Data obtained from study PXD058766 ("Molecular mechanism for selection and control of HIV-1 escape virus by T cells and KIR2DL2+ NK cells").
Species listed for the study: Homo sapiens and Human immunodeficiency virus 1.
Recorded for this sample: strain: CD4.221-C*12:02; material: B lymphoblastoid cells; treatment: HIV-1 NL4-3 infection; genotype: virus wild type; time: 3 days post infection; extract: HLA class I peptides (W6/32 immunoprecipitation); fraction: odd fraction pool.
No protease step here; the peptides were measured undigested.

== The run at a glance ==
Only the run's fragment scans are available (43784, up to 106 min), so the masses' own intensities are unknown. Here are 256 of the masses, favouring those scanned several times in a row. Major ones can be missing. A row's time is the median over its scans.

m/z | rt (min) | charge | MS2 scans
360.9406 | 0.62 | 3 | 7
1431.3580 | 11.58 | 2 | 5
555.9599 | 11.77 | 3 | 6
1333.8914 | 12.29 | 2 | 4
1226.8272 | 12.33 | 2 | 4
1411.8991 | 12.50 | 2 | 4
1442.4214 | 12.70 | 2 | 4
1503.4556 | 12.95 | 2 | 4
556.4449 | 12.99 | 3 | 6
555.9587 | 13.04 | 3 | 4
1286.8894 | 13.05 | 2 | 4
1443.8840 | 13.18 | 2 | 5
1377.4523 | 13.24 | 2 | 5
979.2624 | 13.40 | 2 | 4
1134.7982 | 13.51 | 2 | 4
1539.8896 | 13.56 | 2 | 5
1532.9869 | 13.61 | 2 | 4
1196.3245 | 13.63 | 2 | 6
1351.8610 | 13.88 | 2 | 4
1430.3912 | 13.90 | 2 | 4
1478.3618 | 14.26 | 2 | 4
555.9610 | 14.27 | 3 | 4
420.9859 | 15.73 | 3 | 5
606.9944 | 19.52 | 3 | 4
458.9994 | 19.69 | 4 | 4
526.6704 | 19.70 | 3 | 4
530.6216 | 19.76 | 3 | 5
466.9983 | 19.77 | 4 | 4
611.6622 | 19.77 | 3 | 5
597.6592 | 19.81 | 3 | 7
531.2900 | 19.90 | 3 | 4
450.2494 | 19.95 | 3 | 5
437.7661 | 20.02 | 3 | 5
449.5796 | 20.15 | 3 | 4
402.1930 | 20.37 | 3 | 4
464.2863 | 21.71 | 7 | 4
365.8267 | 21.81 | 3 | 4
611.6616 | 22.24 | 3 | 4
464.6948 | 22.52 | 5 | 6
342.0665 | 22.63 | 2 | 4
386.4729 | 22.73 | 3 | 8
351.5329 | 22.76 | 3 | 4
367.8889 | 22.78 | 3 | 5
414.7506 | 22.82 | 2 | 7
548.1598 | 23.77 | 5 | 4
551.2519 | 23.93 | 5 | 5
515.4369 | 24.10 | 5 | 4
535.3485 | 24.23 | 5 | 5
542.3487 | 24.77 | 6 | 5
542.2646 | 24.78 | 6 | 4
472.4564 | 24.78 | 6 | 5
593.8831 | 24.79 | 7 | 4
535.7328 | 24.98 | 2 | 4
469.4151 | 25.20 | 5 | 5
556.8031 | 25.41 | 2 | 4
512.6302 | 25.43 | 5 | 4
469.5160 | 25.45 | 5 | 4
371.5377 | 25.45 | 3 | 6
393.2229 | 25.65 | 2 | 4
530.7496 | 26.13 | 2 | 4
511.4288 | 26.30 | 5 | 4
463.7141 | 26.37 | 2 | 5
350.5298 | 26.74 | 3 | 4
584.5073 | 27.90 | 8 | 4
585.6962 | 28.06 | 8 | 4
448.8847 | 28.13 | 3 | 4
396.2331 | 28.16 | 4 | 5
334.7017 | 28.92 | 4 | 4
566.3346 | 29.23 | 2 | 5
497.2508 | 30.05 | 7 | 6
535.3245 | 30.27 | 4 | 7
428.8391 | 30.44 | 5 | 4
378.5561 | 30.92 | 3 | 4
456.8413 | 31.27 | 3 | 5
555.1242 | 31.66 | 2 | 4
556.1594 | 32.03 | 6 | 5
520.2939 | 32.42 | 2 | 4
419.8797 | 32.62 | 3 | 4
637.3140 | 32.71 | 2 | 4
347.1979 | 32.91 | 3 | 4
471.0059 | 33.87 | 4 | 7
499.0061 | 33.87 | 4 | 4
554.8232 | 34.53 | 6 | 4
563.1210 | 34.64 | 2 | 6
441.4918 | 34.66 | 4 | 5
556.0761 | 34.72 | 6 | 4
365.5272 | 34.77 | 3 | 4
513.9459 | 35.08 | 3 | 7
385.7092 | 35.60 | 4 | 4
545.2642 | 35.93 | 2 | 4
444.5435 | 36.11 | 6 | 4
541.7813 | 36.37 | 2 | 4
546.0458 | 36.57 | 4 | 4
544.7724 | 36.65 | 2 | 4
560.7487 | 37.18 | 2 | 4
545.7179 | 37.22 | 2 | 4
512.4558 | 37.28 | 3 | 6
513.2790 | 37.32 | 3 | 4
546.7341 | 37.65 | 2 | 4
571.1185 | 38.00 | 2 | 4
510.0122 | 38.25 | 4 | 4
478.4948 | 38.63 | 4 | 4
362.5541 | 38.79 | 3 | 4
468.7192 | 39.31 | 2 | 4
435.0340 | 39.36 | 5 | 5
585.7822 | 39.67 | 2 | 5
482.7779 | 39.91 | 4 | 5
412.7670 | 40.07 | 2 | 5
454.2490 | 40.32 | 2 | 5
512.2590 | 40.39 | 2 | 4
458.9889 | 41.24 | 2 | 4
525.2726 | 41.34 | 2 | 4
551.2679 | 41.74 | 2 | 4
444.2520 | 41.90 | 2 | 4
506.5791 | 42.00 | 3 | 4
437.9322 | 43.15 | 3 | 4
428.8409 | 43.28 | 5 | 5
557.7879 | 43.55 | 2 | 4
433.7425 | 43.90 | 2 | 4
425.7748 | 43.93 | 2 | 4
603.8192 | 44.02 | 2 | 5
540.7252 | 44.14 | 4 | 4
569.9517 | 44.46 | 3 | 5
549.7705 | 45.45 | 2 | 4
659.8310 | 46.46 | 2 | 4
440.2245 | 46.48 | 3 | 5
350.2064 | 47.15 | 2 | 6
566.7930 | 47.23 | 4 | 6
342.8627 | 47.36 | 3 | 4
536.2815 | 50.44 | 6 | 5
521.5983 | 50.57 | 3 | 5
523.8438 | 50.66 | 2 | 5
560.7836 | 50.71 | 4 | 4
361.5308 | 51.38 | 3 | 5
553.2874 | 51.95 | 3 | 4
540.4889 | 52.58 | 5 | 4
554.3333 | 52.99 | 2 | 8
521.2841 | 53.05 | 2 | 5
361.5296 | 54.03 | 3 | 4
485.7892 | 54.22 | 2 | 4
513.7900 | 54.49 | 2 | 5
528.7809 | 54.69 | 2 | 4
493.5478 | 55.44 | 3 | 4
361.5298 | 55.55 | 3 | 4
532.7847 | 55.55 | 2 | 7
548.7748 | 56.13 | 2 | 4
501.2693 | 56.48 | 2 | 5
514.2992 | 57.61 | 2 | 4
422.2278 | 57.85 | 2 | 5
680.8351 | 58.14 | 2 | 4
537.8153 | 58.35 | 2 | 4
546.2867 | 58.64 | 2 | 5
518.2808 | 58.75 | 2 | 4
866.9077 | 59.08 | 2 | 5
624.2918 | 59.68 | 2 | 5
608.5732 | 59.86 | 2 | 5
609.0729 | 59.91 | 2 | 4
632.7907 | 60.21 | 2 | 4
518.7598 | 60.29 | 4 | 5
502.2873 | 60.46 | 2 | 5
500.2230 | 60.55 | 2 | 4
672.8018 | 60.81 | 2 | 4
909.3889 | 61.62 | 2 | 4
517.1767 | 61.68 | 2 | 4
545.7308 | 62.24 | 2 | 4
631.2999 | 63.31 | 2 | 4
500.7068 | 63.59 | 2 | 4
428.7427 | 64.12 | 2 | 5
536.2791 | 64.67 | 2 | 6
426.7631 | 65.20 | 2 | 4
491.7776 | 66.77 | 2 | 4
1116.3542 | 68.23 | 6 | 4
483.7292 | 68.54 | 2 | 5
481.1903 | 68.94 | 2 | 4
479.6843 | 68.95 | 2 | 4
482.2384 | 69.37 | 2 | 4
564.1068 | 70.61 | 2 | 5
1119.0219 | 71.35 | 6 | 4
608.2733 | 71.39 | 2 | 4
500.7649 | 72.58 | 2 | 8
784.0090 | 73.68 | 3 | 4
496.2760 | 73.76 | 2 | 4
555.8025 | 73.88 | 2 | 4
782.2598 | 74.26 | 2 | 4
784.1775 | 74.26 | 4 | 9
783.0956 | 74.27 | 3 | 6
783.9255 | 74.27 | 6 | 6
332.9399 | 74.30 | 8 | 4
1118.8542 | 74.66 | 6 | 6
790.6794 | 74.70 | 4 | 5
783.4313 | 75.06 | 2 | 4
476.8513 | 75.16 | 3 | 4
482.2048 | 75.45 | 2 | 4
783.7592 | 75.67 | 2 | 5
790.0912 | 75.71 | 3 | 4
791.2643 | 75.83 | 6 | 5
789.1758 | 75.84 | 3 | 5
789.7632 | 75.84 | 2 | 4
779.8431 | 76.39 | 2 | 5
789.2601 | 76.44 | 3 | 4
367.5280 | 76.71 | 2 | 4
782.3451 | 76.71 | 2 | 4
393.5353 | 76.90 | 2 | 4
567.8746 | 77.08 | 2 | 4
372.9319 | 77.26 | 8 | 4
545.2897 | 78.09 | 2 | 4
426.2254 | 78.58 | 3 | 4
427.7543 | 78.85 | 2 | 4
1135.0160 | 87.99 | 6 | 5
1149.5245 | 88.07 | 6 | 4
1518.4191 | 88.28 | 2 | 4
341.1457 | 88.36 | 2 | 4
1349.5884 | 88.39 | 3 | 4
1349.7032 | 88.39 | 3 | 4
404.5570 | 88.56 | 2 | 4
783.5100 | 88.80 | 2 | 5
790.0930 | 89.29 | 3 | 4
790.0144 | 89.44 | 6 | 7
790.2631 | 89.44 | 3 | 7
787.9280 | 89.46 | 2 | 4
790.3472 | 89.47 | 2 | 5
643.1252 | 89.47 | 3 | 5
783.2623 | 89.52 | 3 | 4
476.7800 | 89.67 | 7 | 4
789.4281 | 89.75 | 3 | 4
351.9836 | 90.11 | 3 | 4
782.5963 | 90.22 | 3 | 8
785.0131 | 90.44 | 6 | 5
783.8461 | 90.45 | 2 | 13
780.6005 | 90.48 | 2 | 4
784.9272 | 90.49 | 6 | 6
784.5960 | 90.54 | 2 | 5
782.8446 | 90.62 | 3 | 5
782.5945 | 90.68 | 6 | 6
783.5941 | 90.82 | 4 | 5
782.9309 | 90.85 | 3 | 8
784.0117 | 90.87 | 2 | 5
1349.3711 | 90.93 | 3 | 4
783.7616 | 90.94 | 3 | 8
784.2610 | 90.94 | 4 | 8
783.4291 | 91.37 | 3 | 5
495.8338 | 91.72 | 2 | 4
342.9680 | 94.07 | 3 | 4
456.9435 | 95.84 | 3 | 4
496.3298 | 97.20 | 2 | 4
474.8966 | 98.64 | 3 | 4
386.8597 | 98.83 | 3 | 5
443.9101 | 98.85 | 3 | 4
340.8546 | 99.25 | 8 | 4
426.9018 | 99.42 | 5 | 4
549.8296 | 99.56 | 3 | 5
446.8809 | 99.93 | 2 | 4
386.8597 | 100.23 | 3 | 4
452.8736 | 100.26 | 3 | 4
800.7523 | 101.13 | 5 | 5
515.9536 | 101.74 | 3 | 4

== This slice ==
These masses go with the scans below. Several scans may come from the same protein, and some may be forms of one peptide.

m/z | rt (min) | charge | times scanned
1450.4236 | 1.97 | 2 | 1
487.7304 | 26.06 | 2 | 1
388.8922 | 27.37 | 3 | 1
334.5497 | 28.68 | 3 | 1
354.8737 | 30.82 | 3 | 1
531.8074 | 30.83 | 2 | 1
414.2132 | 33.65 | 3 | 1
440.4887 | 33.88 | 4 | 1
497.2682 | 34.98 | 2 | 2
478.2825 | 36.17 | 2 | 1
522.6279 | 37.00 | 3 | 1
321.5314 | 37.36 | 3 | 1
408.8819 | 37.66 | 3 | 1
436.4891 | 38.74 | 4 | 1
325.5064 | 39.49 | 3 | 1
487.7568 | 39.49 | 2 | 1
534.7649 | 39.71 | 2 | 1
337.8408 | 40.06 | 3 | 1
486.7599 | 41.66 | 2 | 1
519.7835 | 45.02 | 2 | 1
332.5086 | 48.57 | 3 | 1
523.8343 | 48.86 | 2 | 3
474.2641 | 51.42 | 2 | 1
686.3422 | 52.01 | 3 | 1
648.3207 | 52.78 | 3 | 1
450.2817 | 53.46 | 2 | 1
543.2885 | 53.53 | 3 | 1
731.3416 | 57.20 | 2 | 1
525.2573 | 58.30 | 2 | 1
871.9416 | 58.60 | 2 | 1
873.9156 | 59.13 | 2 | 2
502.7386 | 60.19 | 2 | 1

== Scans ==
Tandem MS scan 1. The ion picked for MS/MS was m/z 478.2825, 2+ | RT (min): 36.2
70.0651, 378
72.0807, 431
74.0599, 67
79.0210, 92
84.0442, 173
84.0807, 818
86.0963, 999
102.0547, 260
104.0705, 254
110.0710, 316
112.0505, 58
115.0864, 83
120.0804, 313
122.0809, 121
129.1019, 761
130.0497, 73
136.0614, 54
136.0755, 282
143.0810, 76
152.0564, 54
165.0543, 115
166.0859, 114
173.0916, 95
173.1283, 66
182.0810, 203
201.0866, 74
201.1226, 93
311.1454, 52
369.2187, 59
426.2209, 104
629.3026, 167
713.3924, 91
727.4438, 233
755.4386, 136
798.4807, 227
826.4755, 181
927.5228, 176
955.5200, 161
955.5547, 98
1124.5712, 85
Possible identities:
  KAISSIHSL: toss-up
Protein: Kinetochore-associated protein 1 (KNTC1, P50748), if the peptide is right
Fragment matches: imm. L/I (86.0963) | imm. K-NH3 (84.0807) | imm. H (110.0710) | precursor+ (955.5547) | y2-H2O+ (201.1226) | b7++ (369.2187)

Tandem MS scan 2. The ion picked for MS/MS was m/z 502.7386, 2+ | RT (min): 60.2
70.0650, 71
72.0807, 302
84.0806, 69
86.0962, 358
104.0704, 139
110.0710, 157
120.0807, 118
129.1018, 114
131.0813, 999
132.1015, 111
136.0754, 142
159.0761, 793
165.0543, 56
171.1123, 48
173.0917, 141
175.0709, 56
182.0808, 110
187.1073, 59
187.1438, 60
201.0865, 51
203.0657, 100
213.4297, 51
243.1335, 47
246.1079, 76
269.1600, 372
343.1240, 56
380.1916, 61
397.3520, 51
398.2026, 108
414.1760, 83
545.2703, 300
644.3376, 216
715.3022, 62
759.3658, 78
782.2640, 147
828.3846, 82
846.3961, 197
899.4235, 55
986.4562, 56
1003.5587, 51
Possible identities:
  SASDVFEHL: near certain
Protein: Caspase-10 (CASP10, Q92851)
Fragment matches: a2+ (131.0813) | b2+ (159.0761) | y2+ (269.1600) | imm. L/I (86.0962) | imm. V (72.0807) | y4+ (545.2703) | y5+ (644.3376) | y7+ (846.3961) | imm. H (110.0710) | imm. F (120.0807) | y1+ (132.1015) | y3+ (398.2026) | int(SD) (203.0657) | int(FEH) (414.1760) | y7-H2O+ (828.3846) | y6+ (759.3658) | b3+ (246.1079) | y3-H2O+ (380.1916) | b4-H2O+ (343.1240) | int(SD-CO) (175.0709) | y8-H2O+ (899.4235)

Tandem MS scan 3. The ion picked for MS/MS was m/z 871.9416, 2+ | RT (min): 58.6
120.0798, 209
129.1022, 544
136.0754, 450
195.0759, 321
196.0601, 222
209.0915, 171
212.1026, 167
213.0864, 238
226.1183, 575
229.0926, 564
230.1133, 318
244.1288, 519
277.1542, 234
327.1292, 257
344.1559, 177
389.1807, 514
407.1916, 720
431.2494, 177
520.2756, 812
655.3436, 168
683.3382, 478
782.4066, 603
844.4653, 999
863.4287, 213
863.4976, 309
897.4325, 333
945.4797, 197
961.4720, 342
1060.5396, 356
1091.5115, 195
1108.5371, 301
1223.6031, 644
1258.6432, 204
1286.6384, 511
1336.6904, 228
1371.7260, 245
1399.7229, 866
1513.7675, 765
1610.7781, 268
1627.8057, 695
Possible identities:
  DKYLYVDKNFINNP: near certain
Protein: Myosin-9 (MYH9, P35579)
Fragment matches: b11+ (1399.7229) | b4+ (520.2756) | b12+ (1513.7675) | b3+ (407.1916) | b13+ (1627.8057) | y10+ (1223.6031) | b6+ (782.4066) | b2-H2O+ (226.1183) | int(NN) (229.0926) | b2+ (244.1288) | b3-H2O+ (389.1807) | b10+ (1286.6384) | b5+ (683.3382) | imm. Y (136.0754) | y9+ (1060.5396) | y8+ (961.4720) | b7+ (897.4325) | y2+ (230.1133) | b13-NH3+ (1610.7781) | y3-NH3+ (327.1292) | a11+ (1371.7260) | y2-NH3+ (213.0864) | int(YL) (277.1542) | y11+ (1336.6904) | precursor-NH3++ (863.4287) | imm. F (120.0798) | a10+ (1258.6432) | y3+ (344.1559) | a5+ (655.3436) | y2-H2O+ (212.1026)

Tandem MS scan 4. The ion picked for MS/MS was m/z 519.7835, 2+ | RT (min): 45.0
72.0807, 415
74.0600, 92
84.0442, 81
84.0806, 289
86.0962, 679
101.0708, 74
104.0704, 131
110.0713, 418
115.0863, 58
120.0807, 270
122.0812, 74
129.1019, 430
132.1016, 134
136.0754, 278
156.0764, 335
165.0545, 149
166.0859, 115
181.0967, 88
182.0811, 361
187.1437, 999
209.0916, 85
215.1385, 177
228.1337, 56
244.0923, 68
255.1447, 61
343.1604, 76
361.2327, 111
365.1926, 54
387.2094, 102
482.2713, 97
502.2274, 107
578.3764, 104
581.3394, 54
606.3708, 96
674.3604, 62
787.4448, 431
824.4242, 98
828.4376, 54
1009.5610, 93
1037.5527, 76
Possible identities:
  TINEVVQVH: near certain
Protein: Zinc finger protein 217 (ZNF217, O75362)
Fragment matches: a2+ (187.1437) | imm. L/I (86.0962) | imm. H (110.0713) | imm. V (72.0807) | y1+ (156.0764) | b2+ (215.1385) | y7+ (824.4242) | y4+ (482.2713) | a1+ (74.0600) | imm. E-H2O (84.0442) | int(NEV) (343.1604) | imm. Q (101.0708) | int(NE) (244.0923) | y2+ (255.1447) | int(IN) (228.1337) | y3-H2O+ (365.1926) | y5+ (581.3394)

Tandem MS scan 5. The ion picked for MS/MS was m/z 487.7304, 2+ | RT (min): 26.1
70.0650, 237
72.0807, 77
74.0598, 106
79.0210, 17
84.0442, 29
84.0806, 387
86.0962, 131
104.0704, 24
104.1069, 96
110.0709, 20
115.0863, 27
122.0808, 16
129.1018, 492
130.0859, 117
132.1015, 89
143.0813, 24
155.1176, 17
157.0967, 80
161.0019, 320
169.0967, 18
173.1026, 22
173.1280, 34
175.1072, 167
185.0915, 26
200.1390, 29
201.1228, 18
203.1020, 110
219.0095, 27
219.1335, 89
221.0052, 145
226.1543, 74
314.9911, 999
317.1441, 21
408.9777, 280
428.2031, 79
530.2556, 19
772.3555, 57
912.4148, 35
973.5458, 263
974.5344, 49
Possible identities:
  TTNQHSSSL: near certain
Protein: Ubiquitin-associated protein 2-like (UBAP2L, Q14157)
Fragment matches: a2+ (175.1072) | imm. L/I (86.0962) | b2+ (203.1020) | a1+ (74.0598) | y2+ (219.1335) | y1+ (132.1015) | y8-H2O++ (428.2031) | y7+ (772.3555) | imm. Q-NH3 (84.0442) | b2-H2O+ (185.0915) | b3+ (317.1441) | imm. H (110.0709) | y5+ (530.2556) | y2-H2O+ (201.1228)

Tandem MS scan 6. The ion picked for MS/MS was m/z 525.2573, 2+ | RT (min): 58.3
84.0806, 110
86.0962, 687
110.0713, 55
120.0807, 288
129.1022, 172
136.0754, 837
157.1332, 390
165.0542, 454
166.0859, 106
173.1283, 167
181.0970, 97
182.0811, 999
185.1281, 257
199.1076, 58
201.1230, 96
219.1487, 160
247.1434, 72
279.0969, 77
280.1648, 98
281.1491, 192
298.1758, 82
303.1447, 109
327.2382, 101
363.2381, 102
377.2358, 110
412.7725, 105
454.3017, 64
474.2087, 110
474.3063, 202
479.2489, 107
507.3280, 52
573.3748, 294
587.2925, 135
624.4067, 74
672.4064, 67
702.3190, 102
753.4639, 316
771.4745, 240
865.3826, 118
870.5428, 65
Possible identities:
  LAYDIGNHF: near certain
Protein: Ethanolamine kinase 1 (ETNK1, Q9HBU6)
Fragment matches: imm. Y (136.0754) | imm. L/I (86.0962) | a2+ (157.1332) | imm. F (120.0807) | b2+ (185.1281) | y5+ (587.2925) | y7+ (865.3826) | y4+ (474.2087) | y2+ (303.1447) | y1+ (166.0859) | y6+ (702.3190) | int(YD) (279.0969) | imm. H (110.0713)

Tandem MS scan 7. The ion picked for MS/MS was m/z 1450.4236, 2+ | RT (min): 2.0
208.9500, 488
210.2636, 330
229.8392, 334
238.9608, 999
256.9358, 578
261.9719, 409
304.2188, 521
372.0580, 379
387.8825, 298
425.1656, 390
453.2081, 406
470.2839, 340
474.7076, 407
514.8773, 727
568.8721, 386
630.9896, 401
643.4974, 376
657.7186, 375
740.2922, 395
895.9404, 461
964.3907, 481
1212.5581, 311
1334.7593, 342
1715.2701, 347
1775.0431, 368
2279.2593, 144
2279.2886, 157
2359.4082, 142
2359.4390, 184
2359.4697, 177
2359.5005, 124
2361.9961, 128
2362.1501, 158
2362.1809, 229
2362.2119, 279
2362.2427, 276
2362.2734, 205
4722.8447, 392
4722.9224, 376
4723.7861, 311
Possible identities: unidentified

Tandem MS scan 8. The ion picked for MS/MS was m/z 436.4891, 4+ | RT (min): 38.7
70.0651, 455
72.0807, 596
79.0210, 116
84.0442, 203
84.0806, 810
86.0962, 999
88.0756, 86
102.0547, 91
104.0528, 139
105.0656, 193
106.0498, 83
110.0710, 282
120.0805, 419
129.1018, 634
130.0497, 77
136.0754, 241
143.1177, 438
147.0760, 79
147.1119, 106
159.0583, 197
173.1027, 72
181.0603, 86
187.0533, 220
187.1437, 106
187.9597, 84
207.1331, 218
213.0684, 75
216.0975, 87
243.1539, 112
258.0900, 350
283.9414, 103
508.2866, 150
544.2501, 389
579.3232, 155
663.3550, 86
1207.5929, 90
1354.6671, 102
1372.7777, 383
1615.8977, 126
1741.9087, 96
Possible identities:
  NRKEYTLMKAYRVA: toss-up
Protein: Claudin domain-containing protein 1 (CLDND1, Q9NY35), if the peptide is right
Fragment matches: imm. L/I (86.0962) | imm. K-NH3 (84.0806) | imm. V (72.0807) | imm. Y (136.0754) | imm. E-H2O (84.0442) | y5+ (579.3232) | y4+ (508.2866) | imm. M (104.0528) | a2+ (243.1539) | imm. E (102.0547)

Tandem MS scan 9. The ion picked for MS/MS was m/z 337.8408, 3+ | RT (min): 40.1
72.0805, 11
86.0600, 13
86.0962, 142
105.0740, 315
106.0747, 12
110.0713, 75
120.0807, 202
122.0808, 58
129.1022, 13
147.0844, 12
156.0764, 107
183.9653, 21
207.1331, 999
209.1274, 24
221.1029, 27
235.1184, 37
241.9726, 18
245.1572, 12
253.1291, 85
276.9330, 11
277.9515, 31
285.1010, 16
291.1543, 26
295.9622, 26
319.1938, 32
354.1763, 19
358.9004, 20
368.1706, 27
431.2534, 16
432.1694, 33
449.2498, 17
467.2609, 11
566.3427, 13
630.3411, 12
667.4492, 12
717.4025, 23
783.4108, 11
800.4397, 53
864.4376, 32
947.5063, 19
Possible identities:
  FM[+15.9949]HILTPH: near certain
Protein: Ubiquitin-associated protein 2-like (UBAP2L, Q14157)
Fragment matches: imm. F (120.0807) | imm. L/I (86.0962) | y1+ (156.0764) | y2+ (253.1291) | imm. H (110.0713) | y7-CH4SO+ (800.4397) | y2-H2O+ (235.1184) | b3+ (432.1694) | y7+ (864.4376) | b3-CH4SO+ (368.1706) | y6+ (717.4025) | y3+ (354.1763) | y4-H2O+ (449.2498) | y4+ (467.2609)

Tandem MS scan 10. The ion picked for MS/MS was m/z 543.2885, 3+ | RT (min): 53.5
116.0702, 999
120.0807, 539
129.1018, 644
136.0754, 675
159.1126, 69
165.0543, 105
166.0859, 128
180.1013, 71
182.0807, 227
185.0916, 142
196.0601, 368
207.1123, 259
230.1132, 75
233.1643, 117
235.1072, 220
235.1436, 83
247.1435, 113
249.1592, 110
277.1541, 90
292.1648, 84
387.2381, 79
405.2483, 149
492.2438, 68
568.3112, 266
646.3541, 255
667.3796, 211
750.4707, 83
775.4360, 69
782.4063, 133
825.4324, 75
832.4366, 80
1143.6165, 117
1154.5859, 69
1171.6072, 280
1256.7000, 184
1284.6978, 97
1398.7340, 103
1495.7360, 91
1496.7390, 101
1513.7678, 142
Relative to scan 3, this peptide measures about 115.02 Da lighter. The peaks in common include scan 3's y2+. Shifted by that mass: scan 3's b3+ to 292.1648 (b2+ here), b4+ to 405.2483 (b3+ here), b5+ to 568.3112 (b4+ here), b6+ to 667.3796 (b5+ here), b7+ to 782.4063 (b6+ here).
Possible identities:
  KYLYVDKNFINNP: near certain
Protein: Myosin-9 (MYH9, P35579)
Fragment matches: y1+ (116.0702) | imm. Y (136.0754) | imm. F (120.0807) | b9+ (1171.6072) | b4+ (568.3112) | b5+ (667.3796) | a10+ (1256.7000) | b3+ (405.2483) | b6+ (782.4063) | a9+ (1143.6165) | int(YL-CO) (249.1592) | b11+ (1398.7340) | b10+ (1284.6978) | int(YL) (277.1541) | b2+ (292.1648) | b3-H2O+ (387.2381) | y2+ (230.1132) | b9-NH3+ (1154.5859)

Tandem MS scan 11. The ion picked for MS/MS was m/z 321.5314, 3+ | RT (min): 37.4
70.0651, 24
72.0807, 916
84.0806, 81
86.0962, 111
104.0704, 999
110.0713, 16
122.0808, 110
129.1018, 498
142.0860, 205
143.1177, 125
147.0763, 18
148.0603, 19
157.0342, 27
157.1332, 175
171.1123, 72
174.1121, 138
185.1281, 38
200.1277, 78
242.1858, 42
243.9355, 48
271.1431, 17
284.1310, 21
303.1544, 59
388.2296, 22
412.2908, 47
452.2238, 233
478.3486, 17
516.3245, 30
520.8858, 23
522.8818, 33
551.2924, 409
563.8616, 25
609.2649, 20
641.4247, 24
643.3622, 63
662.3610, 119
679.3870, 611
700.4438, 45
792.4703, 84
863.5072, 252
Possible identities:
  VAIKVGGRY: near certain
Protein: Fascin (FSCN1, Q16658)
Fragment matches: imm. V (72.0807) | y6+ (679.3870) | y5+ (551.2924) | y8+ (863.5072) | y4+ (452.2238) | int(AI-CO) (157.1332) | a2+ (143.1177) | y6-NH3+ (662.3610) | imm. L/I (86.0962) | y7+ (792.4703) | imm. K-NH3 (84.0806) | b2+ (171.1123) | b4+ (412.2908) | int(IK) (242.1858) | int(AI) (185.1281) | y7-NH3++ (388.2296)

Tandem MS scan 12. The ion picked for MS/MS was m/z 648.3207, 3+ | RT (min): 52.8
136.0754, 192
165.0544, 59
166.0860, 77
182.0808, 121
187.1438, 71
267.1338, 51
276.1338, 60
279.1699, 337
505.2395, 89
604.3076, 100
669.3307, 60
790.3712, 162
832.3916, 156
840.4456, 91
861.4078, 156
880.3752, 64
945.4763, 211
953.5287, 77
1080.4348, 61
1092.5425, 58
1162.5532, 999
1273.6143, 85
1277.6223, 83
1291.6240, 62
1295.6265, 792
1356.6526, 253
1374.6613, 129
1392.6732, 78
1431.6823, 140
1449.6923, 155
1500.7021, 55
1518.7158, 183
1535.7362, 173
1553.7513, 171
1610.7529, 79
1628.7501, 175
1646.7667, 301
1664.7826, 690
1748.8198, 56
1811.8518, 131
Possible identities:
  KGFGDVGEAKGGSTTGSQFL: near certain
Protein: Ubiquitin-associated protein 2-like (UBAP2L, Q14157)
Fragment matches: b18+ (1664.7826) | y2+ (279.1699) | b18-H2O+ (1646.7667) | b17-H2O+ (1518.7158) | y16-H2O+ (1535.7362) | y16+ (1553.7513) | b8+ (790.3712) | b9+ (861.4078) | b16+ (1449.6923) | b16-H2O+ (1431.6823) | b19+ (1811.8518) | b15-H2O+ (1374.6613) | b6+ (604.3076) | b5+ (505.2395) | b14-H2O+ (1273.6143) | y17+ (1610.7529) | b15+ (1392.6732) | b14+ (1291.6240) | int(QF) (276.1338)

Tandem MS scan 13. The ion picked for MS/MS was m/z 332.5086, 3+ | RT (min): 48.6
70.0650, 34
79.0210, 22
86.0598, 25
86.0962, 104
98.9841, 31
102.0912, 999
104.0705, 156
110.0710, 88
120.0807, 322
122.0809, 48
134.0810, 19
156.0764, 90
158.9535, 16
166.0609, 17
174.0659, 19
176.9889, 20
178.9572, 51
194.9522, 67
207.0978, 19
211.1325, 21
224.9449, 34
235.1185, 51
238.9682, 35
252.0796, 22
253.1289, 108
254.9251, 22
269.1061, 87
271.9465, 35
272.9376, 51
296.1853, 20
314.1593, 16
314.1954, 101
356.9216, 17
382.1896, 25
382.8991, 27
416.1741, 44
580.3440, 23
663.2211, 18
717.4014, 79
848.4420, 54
Relative to scan 9, the neutral mass is about 16.00 Da lighter. Recurring here: scan 9's y1+, y2+ and y6+. Shifted by that mass: that scan's b3+ to 416.1741, y7+ to 848.4420.
Possible identities:
  FMHILTPH: near certain
Protein: Ubiquitin-associated protein 2-like (UBAP2L, Q14157)
Fragment matches: imm. F (120.0807) | y2+ (253.1289) | imm. L/I (86.0962) | y1+ (156.0764) | imm. H (110.0710) | y6+ (717.4014) | y7+ (848.4420) | y2-H2O+ (235.1185) | b3+ (416.1741) | imm. P (70.0650) | int(MHI) (382.1896) | y5+ (580.3440)

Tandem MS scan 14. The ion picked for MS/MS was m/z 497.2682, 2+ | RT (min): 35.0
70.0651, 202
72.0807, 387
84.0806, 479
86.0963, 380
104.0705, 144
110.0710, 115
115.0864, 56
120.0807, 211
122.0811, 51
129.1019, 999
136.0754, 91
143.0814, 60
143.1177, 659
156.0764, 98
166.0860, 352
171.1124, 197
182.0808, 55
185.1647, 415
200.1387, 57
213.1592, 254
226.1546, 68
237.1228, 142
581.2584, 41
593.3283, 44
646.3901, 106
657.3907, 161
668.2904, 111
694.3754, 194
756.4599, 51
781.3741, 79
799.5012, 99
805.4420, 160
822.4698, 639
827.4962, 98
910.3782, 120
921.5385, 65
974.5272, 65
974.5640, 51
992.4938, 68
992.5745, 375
Possible identities:
  VIISSAKEM[+15.9949]: likely
Protein: Phospholipase A and acyltransferase 4 (PLAAT4, Q9UL19), if the peptide is right
Fragment matches: imm. K-NH3 (84.0806) | a2+ (185.1647) | imm. V (72.0807) | imm. L/I (86.0963) | b2+ (213.1592) | y6+ (668.2904) | y7+ (781.3741) | y5+ (581.2584)
Probable co-eluting peptide: AVKTKVEAF [z=2] - y1+ (166.0860) | b2+ (171.1124) | y2+ (237.1228) | y5+ (593.3283) | y6+ (694.3754) | b7+ (756.4599) | y7+ (822.4698) | b8+ (827.4962) | y8+ (921.5385)

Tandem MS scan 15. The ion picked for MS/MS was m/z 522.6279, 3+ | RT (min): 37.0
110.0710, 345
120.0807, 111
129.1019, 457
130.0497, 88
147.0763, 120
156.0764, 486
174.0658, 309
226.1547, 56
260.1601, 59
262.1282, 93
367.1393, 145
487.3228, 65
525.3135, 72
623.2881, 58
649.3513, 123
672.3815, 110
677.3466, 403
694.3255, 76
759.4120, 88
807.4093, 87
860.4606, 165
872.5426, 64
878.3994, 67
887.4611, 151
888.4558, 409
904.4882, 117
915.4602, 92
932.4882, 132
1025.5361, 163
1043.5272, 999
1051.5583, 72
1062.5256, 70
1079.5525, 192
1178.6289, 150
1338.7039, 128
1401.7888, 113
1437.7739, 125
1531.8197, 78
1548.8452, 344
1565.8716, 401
Possible identities: unknown

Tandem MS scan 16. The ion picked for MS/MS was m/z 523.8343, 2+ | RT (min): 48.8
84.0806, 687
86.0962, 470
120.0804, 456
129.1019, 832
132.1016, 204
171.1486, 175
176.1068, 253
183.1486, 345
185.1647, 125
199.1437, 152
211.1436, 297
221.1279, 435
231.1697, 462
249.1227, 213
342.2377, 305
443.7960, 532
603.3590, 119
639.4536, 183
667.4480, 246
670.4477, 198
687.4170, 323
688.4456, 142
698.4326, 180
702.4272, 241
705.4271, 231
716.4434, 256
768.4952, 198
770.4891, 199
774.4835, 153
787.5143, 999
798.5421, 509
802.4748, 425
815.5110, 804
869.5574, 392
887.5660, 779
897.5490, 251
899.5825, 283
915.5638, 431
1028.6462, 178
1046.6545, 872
Possible identities:
  FTKSKLPIL: near certain
Protein: RalBP1-associated Eps domain-containing protein 1 (REPS1, Q96D71)
Fragment matches: precursor+ (1046.6545) | a8+ (887.5660) | imm. K-NH3 (84.0806) | y7+ (798.5421) | imm. L/I (86.0962) | imm. F (120.0804) | a2+ (221.1279) | b8+ (915.5638) | b7+ (802.4748) | b6-H2O+ (687.4170) | y3+ (342.2377) | y8+ (899.5825) | b8-H2O+ (897.5490) | b6+ (705.4271) | b2+ (249.1227) | y1+ (132.1016) | y6+ (670.4477) | a7+ (774.4835)

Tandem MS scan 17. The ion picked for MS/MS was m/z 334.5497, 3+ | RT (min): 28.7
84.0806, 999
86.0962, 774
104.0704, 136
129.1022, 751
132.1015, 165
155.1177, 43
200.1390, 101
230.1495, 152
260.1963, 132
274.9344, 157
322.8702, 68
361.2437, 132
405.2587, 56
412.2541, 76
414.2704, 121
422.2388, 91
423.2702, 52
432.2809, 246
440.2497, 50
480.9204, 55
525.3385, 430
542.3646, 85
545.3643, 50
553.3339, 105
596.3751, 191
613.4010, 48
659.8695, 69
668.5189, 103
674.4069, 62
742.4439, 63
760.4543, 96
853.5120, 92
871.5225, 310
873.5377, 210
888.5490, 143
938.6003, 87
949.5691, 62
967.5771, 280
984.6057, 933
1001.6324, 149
Possible identities:
  KAKELATKL: near certain
Protein: Large ribosomal subunit protein eL8 (RPL7A, P62424)
Fragment matches: imm. K-NH3 (84.0806) | imm. L/I (86.0962) | y4+ (432.2809) | y8+ (873.5377) | y1+ (132.1015) | precursor+ (1001.6324) | y2+ (260.1963) | y3+ (361.2437) | y4-H2O+ (414.2704) | b5-NH3+ (553.3339) | b2+ (200.1390) | b8-NH3+ (853.5120) | b7+ (742.4439) | y6+ (674.4069) | y5+ (545.3643) | b4-NH3+ (440.2497)

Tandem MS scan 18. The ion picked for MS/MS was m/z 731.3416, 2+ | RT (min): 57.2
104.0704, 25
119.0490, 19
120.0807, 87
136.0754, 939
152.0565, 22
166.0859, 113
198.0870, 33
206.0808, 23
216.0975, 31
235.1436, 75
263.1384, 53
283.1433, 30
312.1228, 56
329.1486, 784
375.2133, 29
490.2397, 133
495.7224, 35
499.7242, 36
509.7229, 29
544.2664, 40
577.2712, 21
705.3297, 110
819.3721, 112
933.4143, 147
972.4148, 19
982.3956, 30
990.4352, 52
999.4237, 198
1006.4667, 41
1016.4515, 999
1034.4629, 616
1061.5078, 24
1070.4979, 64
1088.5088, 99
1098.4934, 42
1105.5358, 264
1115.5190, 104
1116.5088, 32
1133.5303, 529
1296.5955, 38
Possible identities:
  RAFDSQNNTVYF: near certain
Protein: Nuclear receptor ROR-alpha (RORA, P35398)
Fragment matches: b9-H2O+ (1016.4515) | imm. Y (136.0754) | y2+ (329.1486) | b9+ (1034.4629) | b10+ (1133.5303) | a10+ (1105.5358) | b8+ (933.4143) | b4+ (490.2397) | y1+ (166.0859) | b7+ (819.3721) | b6+ (705.3297) | b10-H2O+ (1115.5190) | imm. F (120.0807) | int(VY-CO) (235.1436) | int(VY) (263.1384) | a9+ (1006.4667) | b11+ (1296.5955) | int(SQ-H2O) (198.0870) | b10-NH3+ (1116.5088) | int(SQ) (216.0975) | b3+ (375.2133) | b5+ (577.2712)

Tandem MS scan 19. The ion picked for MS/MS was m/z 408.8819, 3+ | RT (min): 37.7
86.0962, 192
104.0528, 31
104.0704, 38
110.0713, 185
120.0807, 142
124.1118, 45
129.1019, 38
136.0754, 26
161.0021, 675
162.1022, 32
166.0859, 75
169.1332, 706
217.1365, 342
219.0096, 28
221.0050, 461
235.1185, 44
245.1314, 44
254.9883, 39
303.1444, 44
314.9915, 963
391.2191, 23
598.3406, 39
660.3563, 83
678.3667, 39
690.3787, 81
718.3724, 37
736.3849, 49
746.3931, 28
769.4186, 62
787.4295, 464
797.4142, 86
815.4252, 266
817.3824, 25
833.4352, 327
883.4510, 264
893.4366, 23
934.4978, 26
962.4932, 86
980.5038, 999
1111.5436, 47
Possible identities:
  LMPHRISSHF: near certain
Protein: Germinal center-associated signaling and motility protein (GCSAM, Q8N6F7)
Fragment matches: y8+ (980.5038) | a2+ (217.1365) | y7+ (883.4510) | imm. L/I (86.0962) | imm. H (110.0713) | imm. F (120.0807) | y8-H2O+ (962.4932) | y1+ (166.0859) | y9+ (1111.5436) | b2+ (245.1314) | y2+ (303.1444) | int(PHRISS) (678.3667) | imm. M (104.0528) | y6+ (746.3931) | int(PHR) (391.2191)

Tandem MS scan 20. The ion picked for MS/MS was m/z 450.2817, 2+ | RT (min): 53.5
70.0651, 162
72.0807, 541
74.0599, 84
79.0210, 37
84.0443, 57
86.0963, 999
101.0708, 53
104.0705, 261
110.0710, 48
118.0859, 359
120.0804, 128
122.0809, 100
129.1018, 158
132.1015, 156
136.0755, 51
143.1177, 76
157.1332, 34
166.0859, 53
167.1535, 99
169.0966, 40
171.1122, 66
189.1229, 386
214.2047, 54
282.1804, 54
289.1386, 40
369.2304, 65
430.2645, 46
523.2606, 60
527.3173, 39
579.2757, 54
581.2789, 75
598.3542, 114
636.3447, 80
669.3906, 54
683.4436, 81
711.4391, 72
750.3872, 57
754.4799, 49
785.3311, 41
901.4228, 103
Possible identities:
  TSKIPALAV: toss-up
  KIGEVALAV: toss-up
Another sequence also explains some of the peaks.
Protein: Ubiquitin-associated protein 2-like (UBAP2L, Q14157), if the peptide is right
Fragment matches, assuming the first: imm. L/I (86.0963) | imm. V (72.0807) | y2+ (189.1229) | y1+ (118.0859) | imm. P (70.0651) | b6+ (598.3542) | a1+ (74.0599) | a7+ (683.4436) | b7+ (711.4391) | y2-H2O+ (171.1122) | int(IPA) (282.1804) | b4+ (430.2645) | int(PA) (169.0966) | b5+ (527.3173)

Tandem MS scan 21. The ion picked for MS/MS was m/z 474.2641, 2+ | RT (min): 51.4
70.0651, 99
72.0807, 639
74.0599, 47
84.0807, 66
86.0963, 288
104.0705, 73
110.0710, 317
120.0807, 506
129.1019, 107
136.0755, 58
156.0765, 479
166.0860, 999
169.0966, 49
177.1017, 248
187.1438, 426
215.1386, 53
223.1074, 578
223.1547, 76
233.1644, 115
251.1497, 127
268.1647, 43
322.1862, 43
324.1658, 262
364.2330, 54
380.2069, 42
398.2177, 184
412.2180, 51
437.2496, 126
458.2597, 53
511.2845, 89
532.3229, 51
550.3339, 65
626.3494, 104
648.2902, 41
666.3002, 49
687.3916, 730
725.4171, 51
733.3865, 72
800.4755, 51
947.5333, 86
Possible identities:
  TIKDPAVGF: near certain
Protein: Lysosomal acid glucosylceramidase (GBA1, P04062)
Fragment matches: y1+ (166.0860) | imm. V (72.0807) | y2+ (223.1074) | imm. F (120.0807) | a2+ (187.1438) | imm. L/I (86.0963) | b6+ (626.3494) | imm. P (70.0651) | y7+ (733.3865) | imm. K-NH3 (84.0807) | b2+ (215.1386) | b4+ (458.2597) | b7+ (725.4171) | int(KDPA) (412.2180) | int(PA) (169.0966) | a1+ (74.0599) | int(PAV) (268.1647)

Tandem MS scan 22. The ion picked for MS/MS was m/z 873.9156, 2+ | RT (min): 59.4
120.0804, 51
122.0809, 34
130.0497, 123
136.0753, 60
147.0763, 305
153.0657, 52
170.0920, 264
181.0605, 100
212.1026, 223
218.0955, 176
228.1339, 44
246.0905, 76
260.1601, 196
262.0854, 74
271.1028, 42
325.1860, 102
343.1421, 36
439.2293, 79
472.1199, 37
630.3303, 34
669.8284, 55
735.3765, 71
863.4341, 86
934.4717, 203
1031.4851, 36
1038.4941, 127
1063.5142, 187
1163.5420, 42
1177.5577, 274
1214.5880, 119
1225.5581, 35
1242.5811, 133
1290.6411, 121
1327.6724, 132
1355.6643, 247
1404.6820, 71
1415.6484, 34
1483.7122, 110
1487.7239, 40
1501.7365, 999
Possible identities: unidentified

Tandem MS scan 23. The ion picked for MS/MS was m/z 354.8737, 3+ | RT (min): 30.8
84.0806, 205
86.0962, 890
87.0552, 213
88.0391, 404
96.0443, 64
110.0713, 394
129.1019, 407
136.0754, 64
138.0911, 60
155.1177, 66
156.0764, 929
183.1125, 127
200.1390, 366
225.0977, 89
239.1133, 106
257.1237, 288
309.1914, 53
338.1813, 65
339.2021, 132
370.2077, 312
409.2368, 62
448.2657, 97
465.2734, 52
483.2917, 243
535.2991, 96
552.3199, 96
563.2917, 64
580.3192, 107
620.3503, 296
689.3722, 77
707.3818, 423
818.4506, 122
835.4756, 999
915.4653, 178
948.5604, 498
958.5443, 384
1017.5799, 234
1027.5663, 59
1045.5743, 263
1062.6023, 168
Possible identities:
  NLKSHILTH: near certain
Protein: Transcriptional repressor protein YY1 (YY1, P25490)
Fragment matches: y7+ (835.4756) | y1+ (156.0764) | imm. L/I (86.0962) | y8+ (948.5604) | y6+ (707.3818) | imm. H (110.0713) | a2+ (200.1390) | y3+ (370.2077) | y5+ (620.3503) | y2+ (257.1237) | y4+ (483.2917) | a1+ (87.0552) | imm. K-NH3 (84.0806) | precursor+ (1062.6023) | b3-NH3+ (339.2021) | y7-NH3+ (818.4506) | b5+ (580.3192) | y2-H2O+ (239.1133) | a5+ (552.3199) | int(SH) (225.0977) | y6-H2O+ (689.3722) | int(SHI) (338.1813) | b5-NH3+ (563.2917) | y7-H2O++ (409.2368)

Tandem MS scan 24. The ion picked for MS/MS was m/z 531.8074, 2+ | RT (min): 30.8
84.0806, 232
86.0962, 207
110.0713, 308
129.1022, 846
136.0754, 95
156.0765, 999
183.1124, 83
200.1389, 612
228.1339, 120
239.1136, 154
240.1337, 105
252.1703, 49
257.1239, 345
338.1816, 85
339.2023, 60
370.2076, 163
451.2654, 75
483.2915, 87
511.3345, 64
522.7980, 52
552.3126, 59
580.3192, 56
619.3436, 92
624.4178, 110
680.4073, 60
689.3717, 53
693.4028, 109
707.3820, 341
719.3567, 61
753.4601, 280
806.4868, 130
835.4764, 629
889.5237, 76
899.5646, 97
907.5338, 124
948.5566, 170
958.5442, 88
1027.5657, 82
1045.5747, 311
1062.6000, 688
Same neutral mass as scan 23, at another charge and at about the same time. Shared peaks include that scan's b5+, y1+, y2+, y3+, y4+, y6+, y7+ and y8+.
Possible identities:
  NLKSHILTH: near certain
Protein: Transcriptional repressor protein YY1 (YY1, P25490)
Fragment matches: y1+ (156.0765) | precursor+ (1062.6000) | y7+ (835.4764) | a2+ (200.1389) | y2+ (257.1239) | y6+ (707.3820) | imm. H (110.0713) | imm. K-NH3 (84.0806) | imm. L/I (86.0962) | y8+ (948.5566) | y3+ (370.2076) | y2-H2O+ (239.1136) | b7+ (806.4868) | b8+ (907.5338) | b2+ (228.1339) | b6+ (693.4028) | y4+ (483.2915) | int(SHI) (338.1816) | b8-H2O+ (889.5237) | int(SHIL) (451.2654) | b3-NH3+ (339.2023) | b5+ (580.3192) | y6-H2O+ (689.3717) | precursor-H2O++ (522.7980)

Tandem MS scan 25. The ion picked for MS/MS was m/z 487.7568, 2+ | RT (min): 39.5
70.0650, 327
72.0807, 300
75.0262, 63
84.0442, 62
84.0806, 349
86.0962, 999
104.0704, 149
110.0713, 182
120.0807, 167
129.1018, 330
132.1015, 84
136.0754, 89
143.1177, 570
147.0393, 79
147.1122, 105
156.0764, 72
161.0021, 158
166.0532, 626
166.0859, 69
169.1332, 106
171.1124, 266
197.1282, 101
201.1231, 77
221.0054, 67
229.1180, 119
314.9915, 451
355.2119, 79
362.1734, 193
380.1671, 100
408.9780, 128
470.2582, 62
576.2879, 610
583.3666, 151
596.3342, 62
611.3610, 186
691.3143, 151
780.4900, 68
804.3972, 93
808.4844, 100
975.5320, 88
Possible identities:
  GIIDPVHSH: near certain
Protein: Plectin (PLEC, Q15149) (or a close relative)
Fragment matches: imm. L/I (86.0962) | y5+ (576.2879) | a2+ (143.1177) | imm. P (70.0650) | imm. V (72.0807) | b2+ (171.1124) | imm. H (110.0713) | y6+ (691.3143) | int(ID) (229.1180) | int(PV-CO) (169.1332) | int(PV) (197.1282) | y3+ (380.1671) | y7+ (804.3972) | int(ID-CO) (201.1231) | y1+ (156.0764)

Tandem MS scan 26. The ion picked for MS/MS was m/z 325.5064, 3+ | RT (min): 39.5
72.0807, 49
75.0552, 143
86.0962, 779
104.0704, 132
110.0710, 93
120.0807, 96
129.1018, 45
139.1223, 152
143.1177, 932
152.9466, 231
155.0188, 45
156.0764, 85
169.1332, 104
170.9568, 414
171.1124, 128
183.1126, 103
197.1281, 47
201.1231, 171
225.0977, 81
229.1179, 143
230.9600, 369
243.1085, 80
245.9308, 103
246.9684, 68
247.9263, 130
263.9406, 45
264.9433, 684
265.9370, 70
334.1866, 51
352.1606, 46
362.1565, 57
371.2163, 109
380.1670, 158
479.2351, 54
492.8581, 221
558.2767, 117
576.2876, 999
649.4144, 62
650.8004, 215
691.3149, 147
The same neutral mass as scan 25, at another charge and at about the same time. The peaks in common include scan 25's b2+, y1+, y3+, y5+ and y6+.
Possible identities:
  GIIDPVHSH: near certain
Protein: Plectin (PLEC, Q15149) (or a close relative)
Fragment matches: y5+ (576.2876) | a2+ (143.1177) | imm. L/I (86.0962) | int(ID-CO) (201.1231) | y3+ (380.1670) | y6+ (691.3149) | int(ID) (229.1179) | b2+ (171.1124) | y5-H2O+ (558.2767) | int(PV-CO) (169.1332) | imm. H (110.0710) | y1+ (156.0764) | y2-H2O+ (225.0977) | y2+ (243.1085) | y3-H2O+ (362.1565) | y4+ (479.2351) | int(PVH) (334.1866) | imm. V (72.0807) | int(PV) (197.1281)

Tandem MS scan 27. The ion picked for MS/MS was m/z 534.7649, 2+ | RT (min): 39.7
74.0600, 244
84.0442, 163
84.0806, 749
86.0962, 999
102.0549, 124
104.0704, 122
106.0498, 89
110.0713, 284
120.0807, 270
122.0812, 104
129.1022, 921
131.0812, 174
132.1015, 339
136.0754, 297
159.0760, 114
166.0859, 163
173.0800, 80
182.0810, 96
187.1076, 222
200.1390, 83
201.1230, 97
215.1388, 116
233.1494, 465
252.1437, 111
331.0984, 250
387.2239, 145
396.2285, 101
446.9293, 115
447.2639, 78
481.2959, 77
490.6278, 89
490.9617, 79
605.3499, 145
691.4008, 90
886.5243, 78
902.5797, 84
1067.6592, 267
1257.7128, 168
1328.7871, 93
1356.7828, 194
Possible identities:
  SAKEQYETL: likely
  TAPSSSAYATL: long shot
Another sequence also explains some of the peaks.
Protein: Protein diaphanous homolog 3 (DIAPH3, Q9NSV4), if the peptide is right
Fragment matches, assuming the first: imm. L/I (86.0962) | imm. K-NH3 (84.0806) | y2+ (233.1494) | y1+ (132.1015) | imm. Y (136.0754) | imm. T (74.0600) | a2+ (131.0812) | imm. E-H2O (84.0442) | imm. E (102.0549) | y2-H2O+ (215.1388) | b2+ (159.0760)

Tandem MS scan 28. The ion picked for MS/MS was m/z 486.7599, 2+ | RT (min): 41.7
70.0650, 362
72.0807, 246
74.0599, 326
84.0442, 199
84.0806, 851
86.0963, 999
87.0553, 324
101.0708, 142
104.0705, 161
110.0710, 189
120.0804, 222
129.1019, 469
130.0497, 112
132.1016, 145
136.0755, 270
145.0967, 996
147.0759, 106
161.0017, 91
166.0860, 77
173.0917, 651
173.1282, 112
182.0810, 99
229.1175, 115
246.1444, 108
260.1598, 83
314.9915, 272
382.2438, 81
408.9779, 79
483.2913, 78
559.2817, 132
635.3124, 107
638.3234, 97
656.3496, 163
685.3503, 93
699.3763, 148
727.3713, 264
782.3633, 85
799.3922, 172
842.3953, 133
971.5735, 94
Possible identities:
  SIRDSPANL: very likely
Protein: CMRF35-like molecule 8 (CD300A, Q9UGN4) (or a close relative)
Fragment matches: imm. L/I (86.0963) | imm. P (70.0650) | imm. N (87.0553) | b7+ (727.3713) | a7+ (699.3763) | y1+ (132.1016) | b5+ (559.2817) | y2-NH3+ (229.1175) | a2+ (173.1282) | y2+ (246.1444) | b6-H2O+ (638.3234)
Probable co-eluting peptide: TANSDTHLL [z=2] - b2+ (173.0917) | y3+ (382.2438) | y4+ (483.2913) | y6+ (685.3503) | y7+ (799.3922)

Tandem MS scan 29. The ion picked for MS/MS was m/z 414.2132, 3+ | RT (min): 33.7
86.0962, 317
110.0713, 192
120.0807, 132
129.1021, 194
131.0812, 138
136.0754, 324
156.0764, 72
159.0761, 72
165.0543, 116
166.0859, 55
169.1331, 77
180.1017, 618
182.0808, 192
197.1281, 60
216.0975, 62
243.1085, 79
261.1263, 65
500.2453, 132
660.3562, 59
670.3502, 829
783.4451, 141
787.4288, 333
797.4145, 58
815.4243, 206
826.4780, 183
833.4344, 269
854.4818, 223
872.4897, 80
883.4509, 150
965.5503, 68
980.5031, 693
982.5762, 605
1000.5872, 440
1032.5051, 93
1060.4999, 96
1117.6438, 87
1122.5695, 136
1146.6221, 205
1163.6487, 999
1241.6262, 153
Against scan 19, this peptide measures about 15.99 Da heavier. Shared peaks include that scan's y1+, y7+ and y8+. Shifted by that mass: that scan's b2+ to 261.1263.
Possible identities:
  LM[+15.9949]PHRISSHF: very likely
Protein: Germinal center-associated signaling and motility protein (GCSAM, Q8N6F7)
Fragment matches: y8+ (980.5031) | imm. L/I (86.0962) | b7-H2O+ (833.4344) | imm. H (110.0713) | y7+ (883.4509) | imm. F (120.0807) | b2+ (261.1263) | b2-CH4SO+ (197.1281) | y1+ (166.0859)

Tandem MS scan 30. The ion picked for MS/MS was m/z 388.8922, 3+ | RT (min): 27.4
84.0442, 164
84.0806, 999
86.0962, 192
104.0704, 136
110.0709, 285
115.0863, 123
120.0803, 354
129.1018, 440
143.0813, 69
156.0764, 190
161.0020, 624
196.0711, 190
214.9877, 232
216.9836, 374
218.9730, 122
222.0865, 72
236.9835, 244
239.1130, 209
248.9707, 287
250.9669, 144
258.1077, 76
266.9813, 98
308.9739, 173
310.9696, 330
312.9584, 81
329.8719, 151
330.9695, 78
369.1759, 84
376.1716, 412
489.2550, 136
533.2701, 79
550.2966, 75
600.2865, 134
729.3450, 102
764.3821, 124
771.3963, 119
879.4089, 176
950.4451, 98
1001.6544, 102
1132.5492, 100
Possible identities: no reliable match

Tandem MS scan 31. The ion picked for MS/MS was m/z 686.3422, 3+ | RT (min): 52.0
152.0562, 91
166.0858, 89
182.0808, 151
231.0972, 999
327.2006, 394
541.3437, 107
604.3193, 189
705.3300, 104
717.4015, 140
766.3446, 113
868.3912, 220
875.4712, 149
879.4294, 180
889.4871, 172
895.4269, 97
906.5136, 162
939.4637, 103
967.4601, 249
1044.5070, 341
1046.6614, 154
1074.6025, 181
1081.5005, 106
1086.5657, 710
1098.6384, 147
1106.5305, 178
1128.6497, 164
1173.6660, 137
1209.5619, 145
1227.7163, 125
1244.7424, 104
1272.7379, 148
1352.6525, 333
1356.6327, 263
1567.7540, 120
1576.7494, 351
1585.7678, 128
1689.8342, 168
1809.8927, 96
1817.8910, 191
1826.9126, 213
Possible identities:
  EQRQYYVNQFKTIQPD: near certain
Protein: RalBP1-associated Eps domain-containing protein 1 (REPS1, Q96D71)
Fragment matches: y2+ (231.0972) | b10+ (1356.6327) | b7+ (967.4601) | b6+ (868.3912) | b14+ (1826.9126) | b9+ (1209.5619) | b12+ (1585.7678) | b12-H2O+ (1567.7540) | b8+ (1081.5005) | b5+ (705.3300) | a7+ (939.4637) | b14-NH3+ (1809.8927)

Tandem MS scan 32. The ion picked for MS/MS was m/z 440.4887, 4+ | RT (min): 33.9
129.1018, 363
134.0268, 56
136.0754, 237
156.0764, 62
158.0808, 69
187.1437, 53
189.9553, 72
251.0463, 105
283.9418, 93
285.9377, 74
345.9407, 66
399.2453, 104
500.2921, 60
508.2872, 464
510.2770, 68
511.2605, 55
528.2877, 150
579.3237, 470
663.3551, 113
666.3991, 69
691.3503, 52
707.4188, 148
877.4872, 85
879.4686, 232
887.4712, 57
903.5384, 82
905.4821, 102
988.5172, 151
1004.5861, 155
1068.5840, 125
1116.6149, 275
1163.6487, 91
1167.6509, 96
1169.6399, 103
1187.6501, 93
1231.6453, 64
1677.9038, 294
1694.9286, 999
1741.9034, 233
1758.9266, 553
Possible identities:
  NRKEYTLM[+15.9949]KAYRVA: near certain
Protein: Claudin domain-containing protein 1 (CLDND1, Q9NY35)
Fragment matches: precursor+ (1758.9266) | y5+ (579.3237) | y4+ (508.2872) | b9-CH4SO+ (1116.6149) | imm. Y (136.0754) | y9-CH4SO+ (1004.5861) | b8-CH4SO+ (988.5172) | b4+ (528.2877) | y6+ (707.4188) | y9+ (1068.5840) | a5+ (663.3551) | b3+ (399.2453) | b7+ (905.4821) | y10-CH4SO+ (1167.6509) | b10-CH4SO+ (1187.6501) | a7+ (877.4872) | y8-CH4SO+ (903.5384) | b4-H2O+ (510.2770) | y10+ (1231.6453) | a4+ (500.2921) | b7-H2O+ (887.4712) | b4-NH3+ (511.2605) | b5+ (691.3503)

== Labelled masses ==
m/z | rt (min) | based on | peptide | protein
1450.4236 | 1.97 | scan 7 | unknown | -
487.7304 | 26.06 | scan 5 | TTNQHSSSL | UBAP2L
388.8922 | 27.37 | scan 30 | unknown | -
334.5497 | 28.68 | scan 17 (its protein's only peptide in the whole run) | KAKELATKL | RPL7A (rests on one peptide)
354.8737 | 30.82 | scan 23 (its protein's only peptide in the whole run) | NLKSHILTH | YY1 (rests on one peptide)
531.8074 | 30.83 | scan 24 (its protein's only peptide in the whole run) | NLKSHILTH | YY1 (rests on one peptide)
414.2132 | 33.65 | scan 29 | LM[+15.9949]PHRISSHF | GCSAM
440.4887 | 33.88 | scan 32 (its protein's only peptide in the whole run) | NRKEYTLM[+15.9949]KAYRVA | CLDND1 (rests on one peptide)
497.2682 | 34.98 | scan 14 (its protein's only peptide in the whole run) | VIISSAKEM[+15.9949] (uncertain) | PLAAT4, if the peptide is right (rests on one peptide)
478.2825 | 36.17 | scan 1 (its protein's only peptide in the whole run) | KAISSIHSL (uncertain) | KNTC1, if the peptide is right (rests on one peptide)
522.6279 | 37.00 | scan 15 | unknown | -
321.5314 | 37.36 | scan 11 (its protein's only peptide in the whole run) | VAIKVGGRY | FSCN1 (rests on one peptide)
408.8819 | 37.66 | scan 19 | LMPHRISSHF | GCSAM
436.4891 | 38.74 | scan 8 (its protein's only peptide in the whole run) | NRKEYTLMKAYRVA (uncertain) | CLDND1, if the peptide is right (rests on one peptide)
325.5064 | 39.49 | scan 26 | GIIDPVHSH | PLEC (or a close relative)
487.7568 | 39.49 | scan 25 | GIIDPVHSH | PLEC (or a close relative)
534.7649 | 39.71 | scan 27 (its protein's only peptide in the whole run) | SAKEQYETL (uncertain) | DIAPH3, if the peptide is right (rests on one peptide)
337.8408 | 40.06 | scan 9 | FM[+15.9949]HILTPH | UBAP2L
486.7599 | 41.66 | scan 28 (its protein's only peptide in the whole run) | SIRDSPANL | CD300A (or a close relative) (rests on one peptide)
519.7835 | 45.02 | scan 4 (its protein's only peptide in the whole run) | TINEVVQVH | ZNF217 (rests on one peptide)
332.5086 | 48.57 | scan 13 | FMHILTPH | UBAP2L
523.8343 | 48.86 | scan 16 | FTKSKLPIL | REPS1
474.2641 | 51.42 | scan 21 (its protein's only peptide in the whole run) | TIKDPAVGF | GBA1 (rests on one peptide)
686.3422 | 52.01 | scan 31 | EQRQYYVNQFKTIQPD | REPS1
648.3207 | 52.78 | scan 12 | KGFGDVGEAKGGSTTGSQFL | UBAP2L
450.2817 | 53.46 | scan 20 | TSKIPALAV (uncertain) | UBAP2L, if the peptide is right
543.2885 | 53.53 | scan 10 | KYLYVDKNFINNP | MYH9
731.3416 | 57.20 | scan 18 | RAFDSQNNTVYF | RORA
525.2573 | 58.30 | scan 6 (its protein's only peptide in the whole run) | LAYDIGNHF | ETNK1 (rests on one peptide)
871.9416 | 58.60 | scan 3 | DKYLYVDKNFINNP | MYH9
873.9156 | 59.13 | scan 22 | unknown | -
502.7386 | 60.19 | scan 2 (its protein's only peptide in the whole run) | SASDVFEHL | CASP10 (rests on one peptide)

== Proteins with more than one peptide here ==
- Scans 3 and 10: 2 peptides of Myosin-9 (MYH9, P35579). These scans cover residues 7-20 of its 1960 residues.
- Scans 5, 9, 12 and 13: 3 peptides of Ubiquitin-associated protein 2-like (UBAP2L, Q14157). These scans cover residues 344-363, 668-676 and 1032-1039 of its 1087 residues. Scan 20 may belong here too.
- Scans 16 and 31: 2 peptides of RalBP1-associated Eps domain-containing protein 1 (REPS1, Q96D71). These scans cover residues 284-299 and 313-321 of its 796 residues.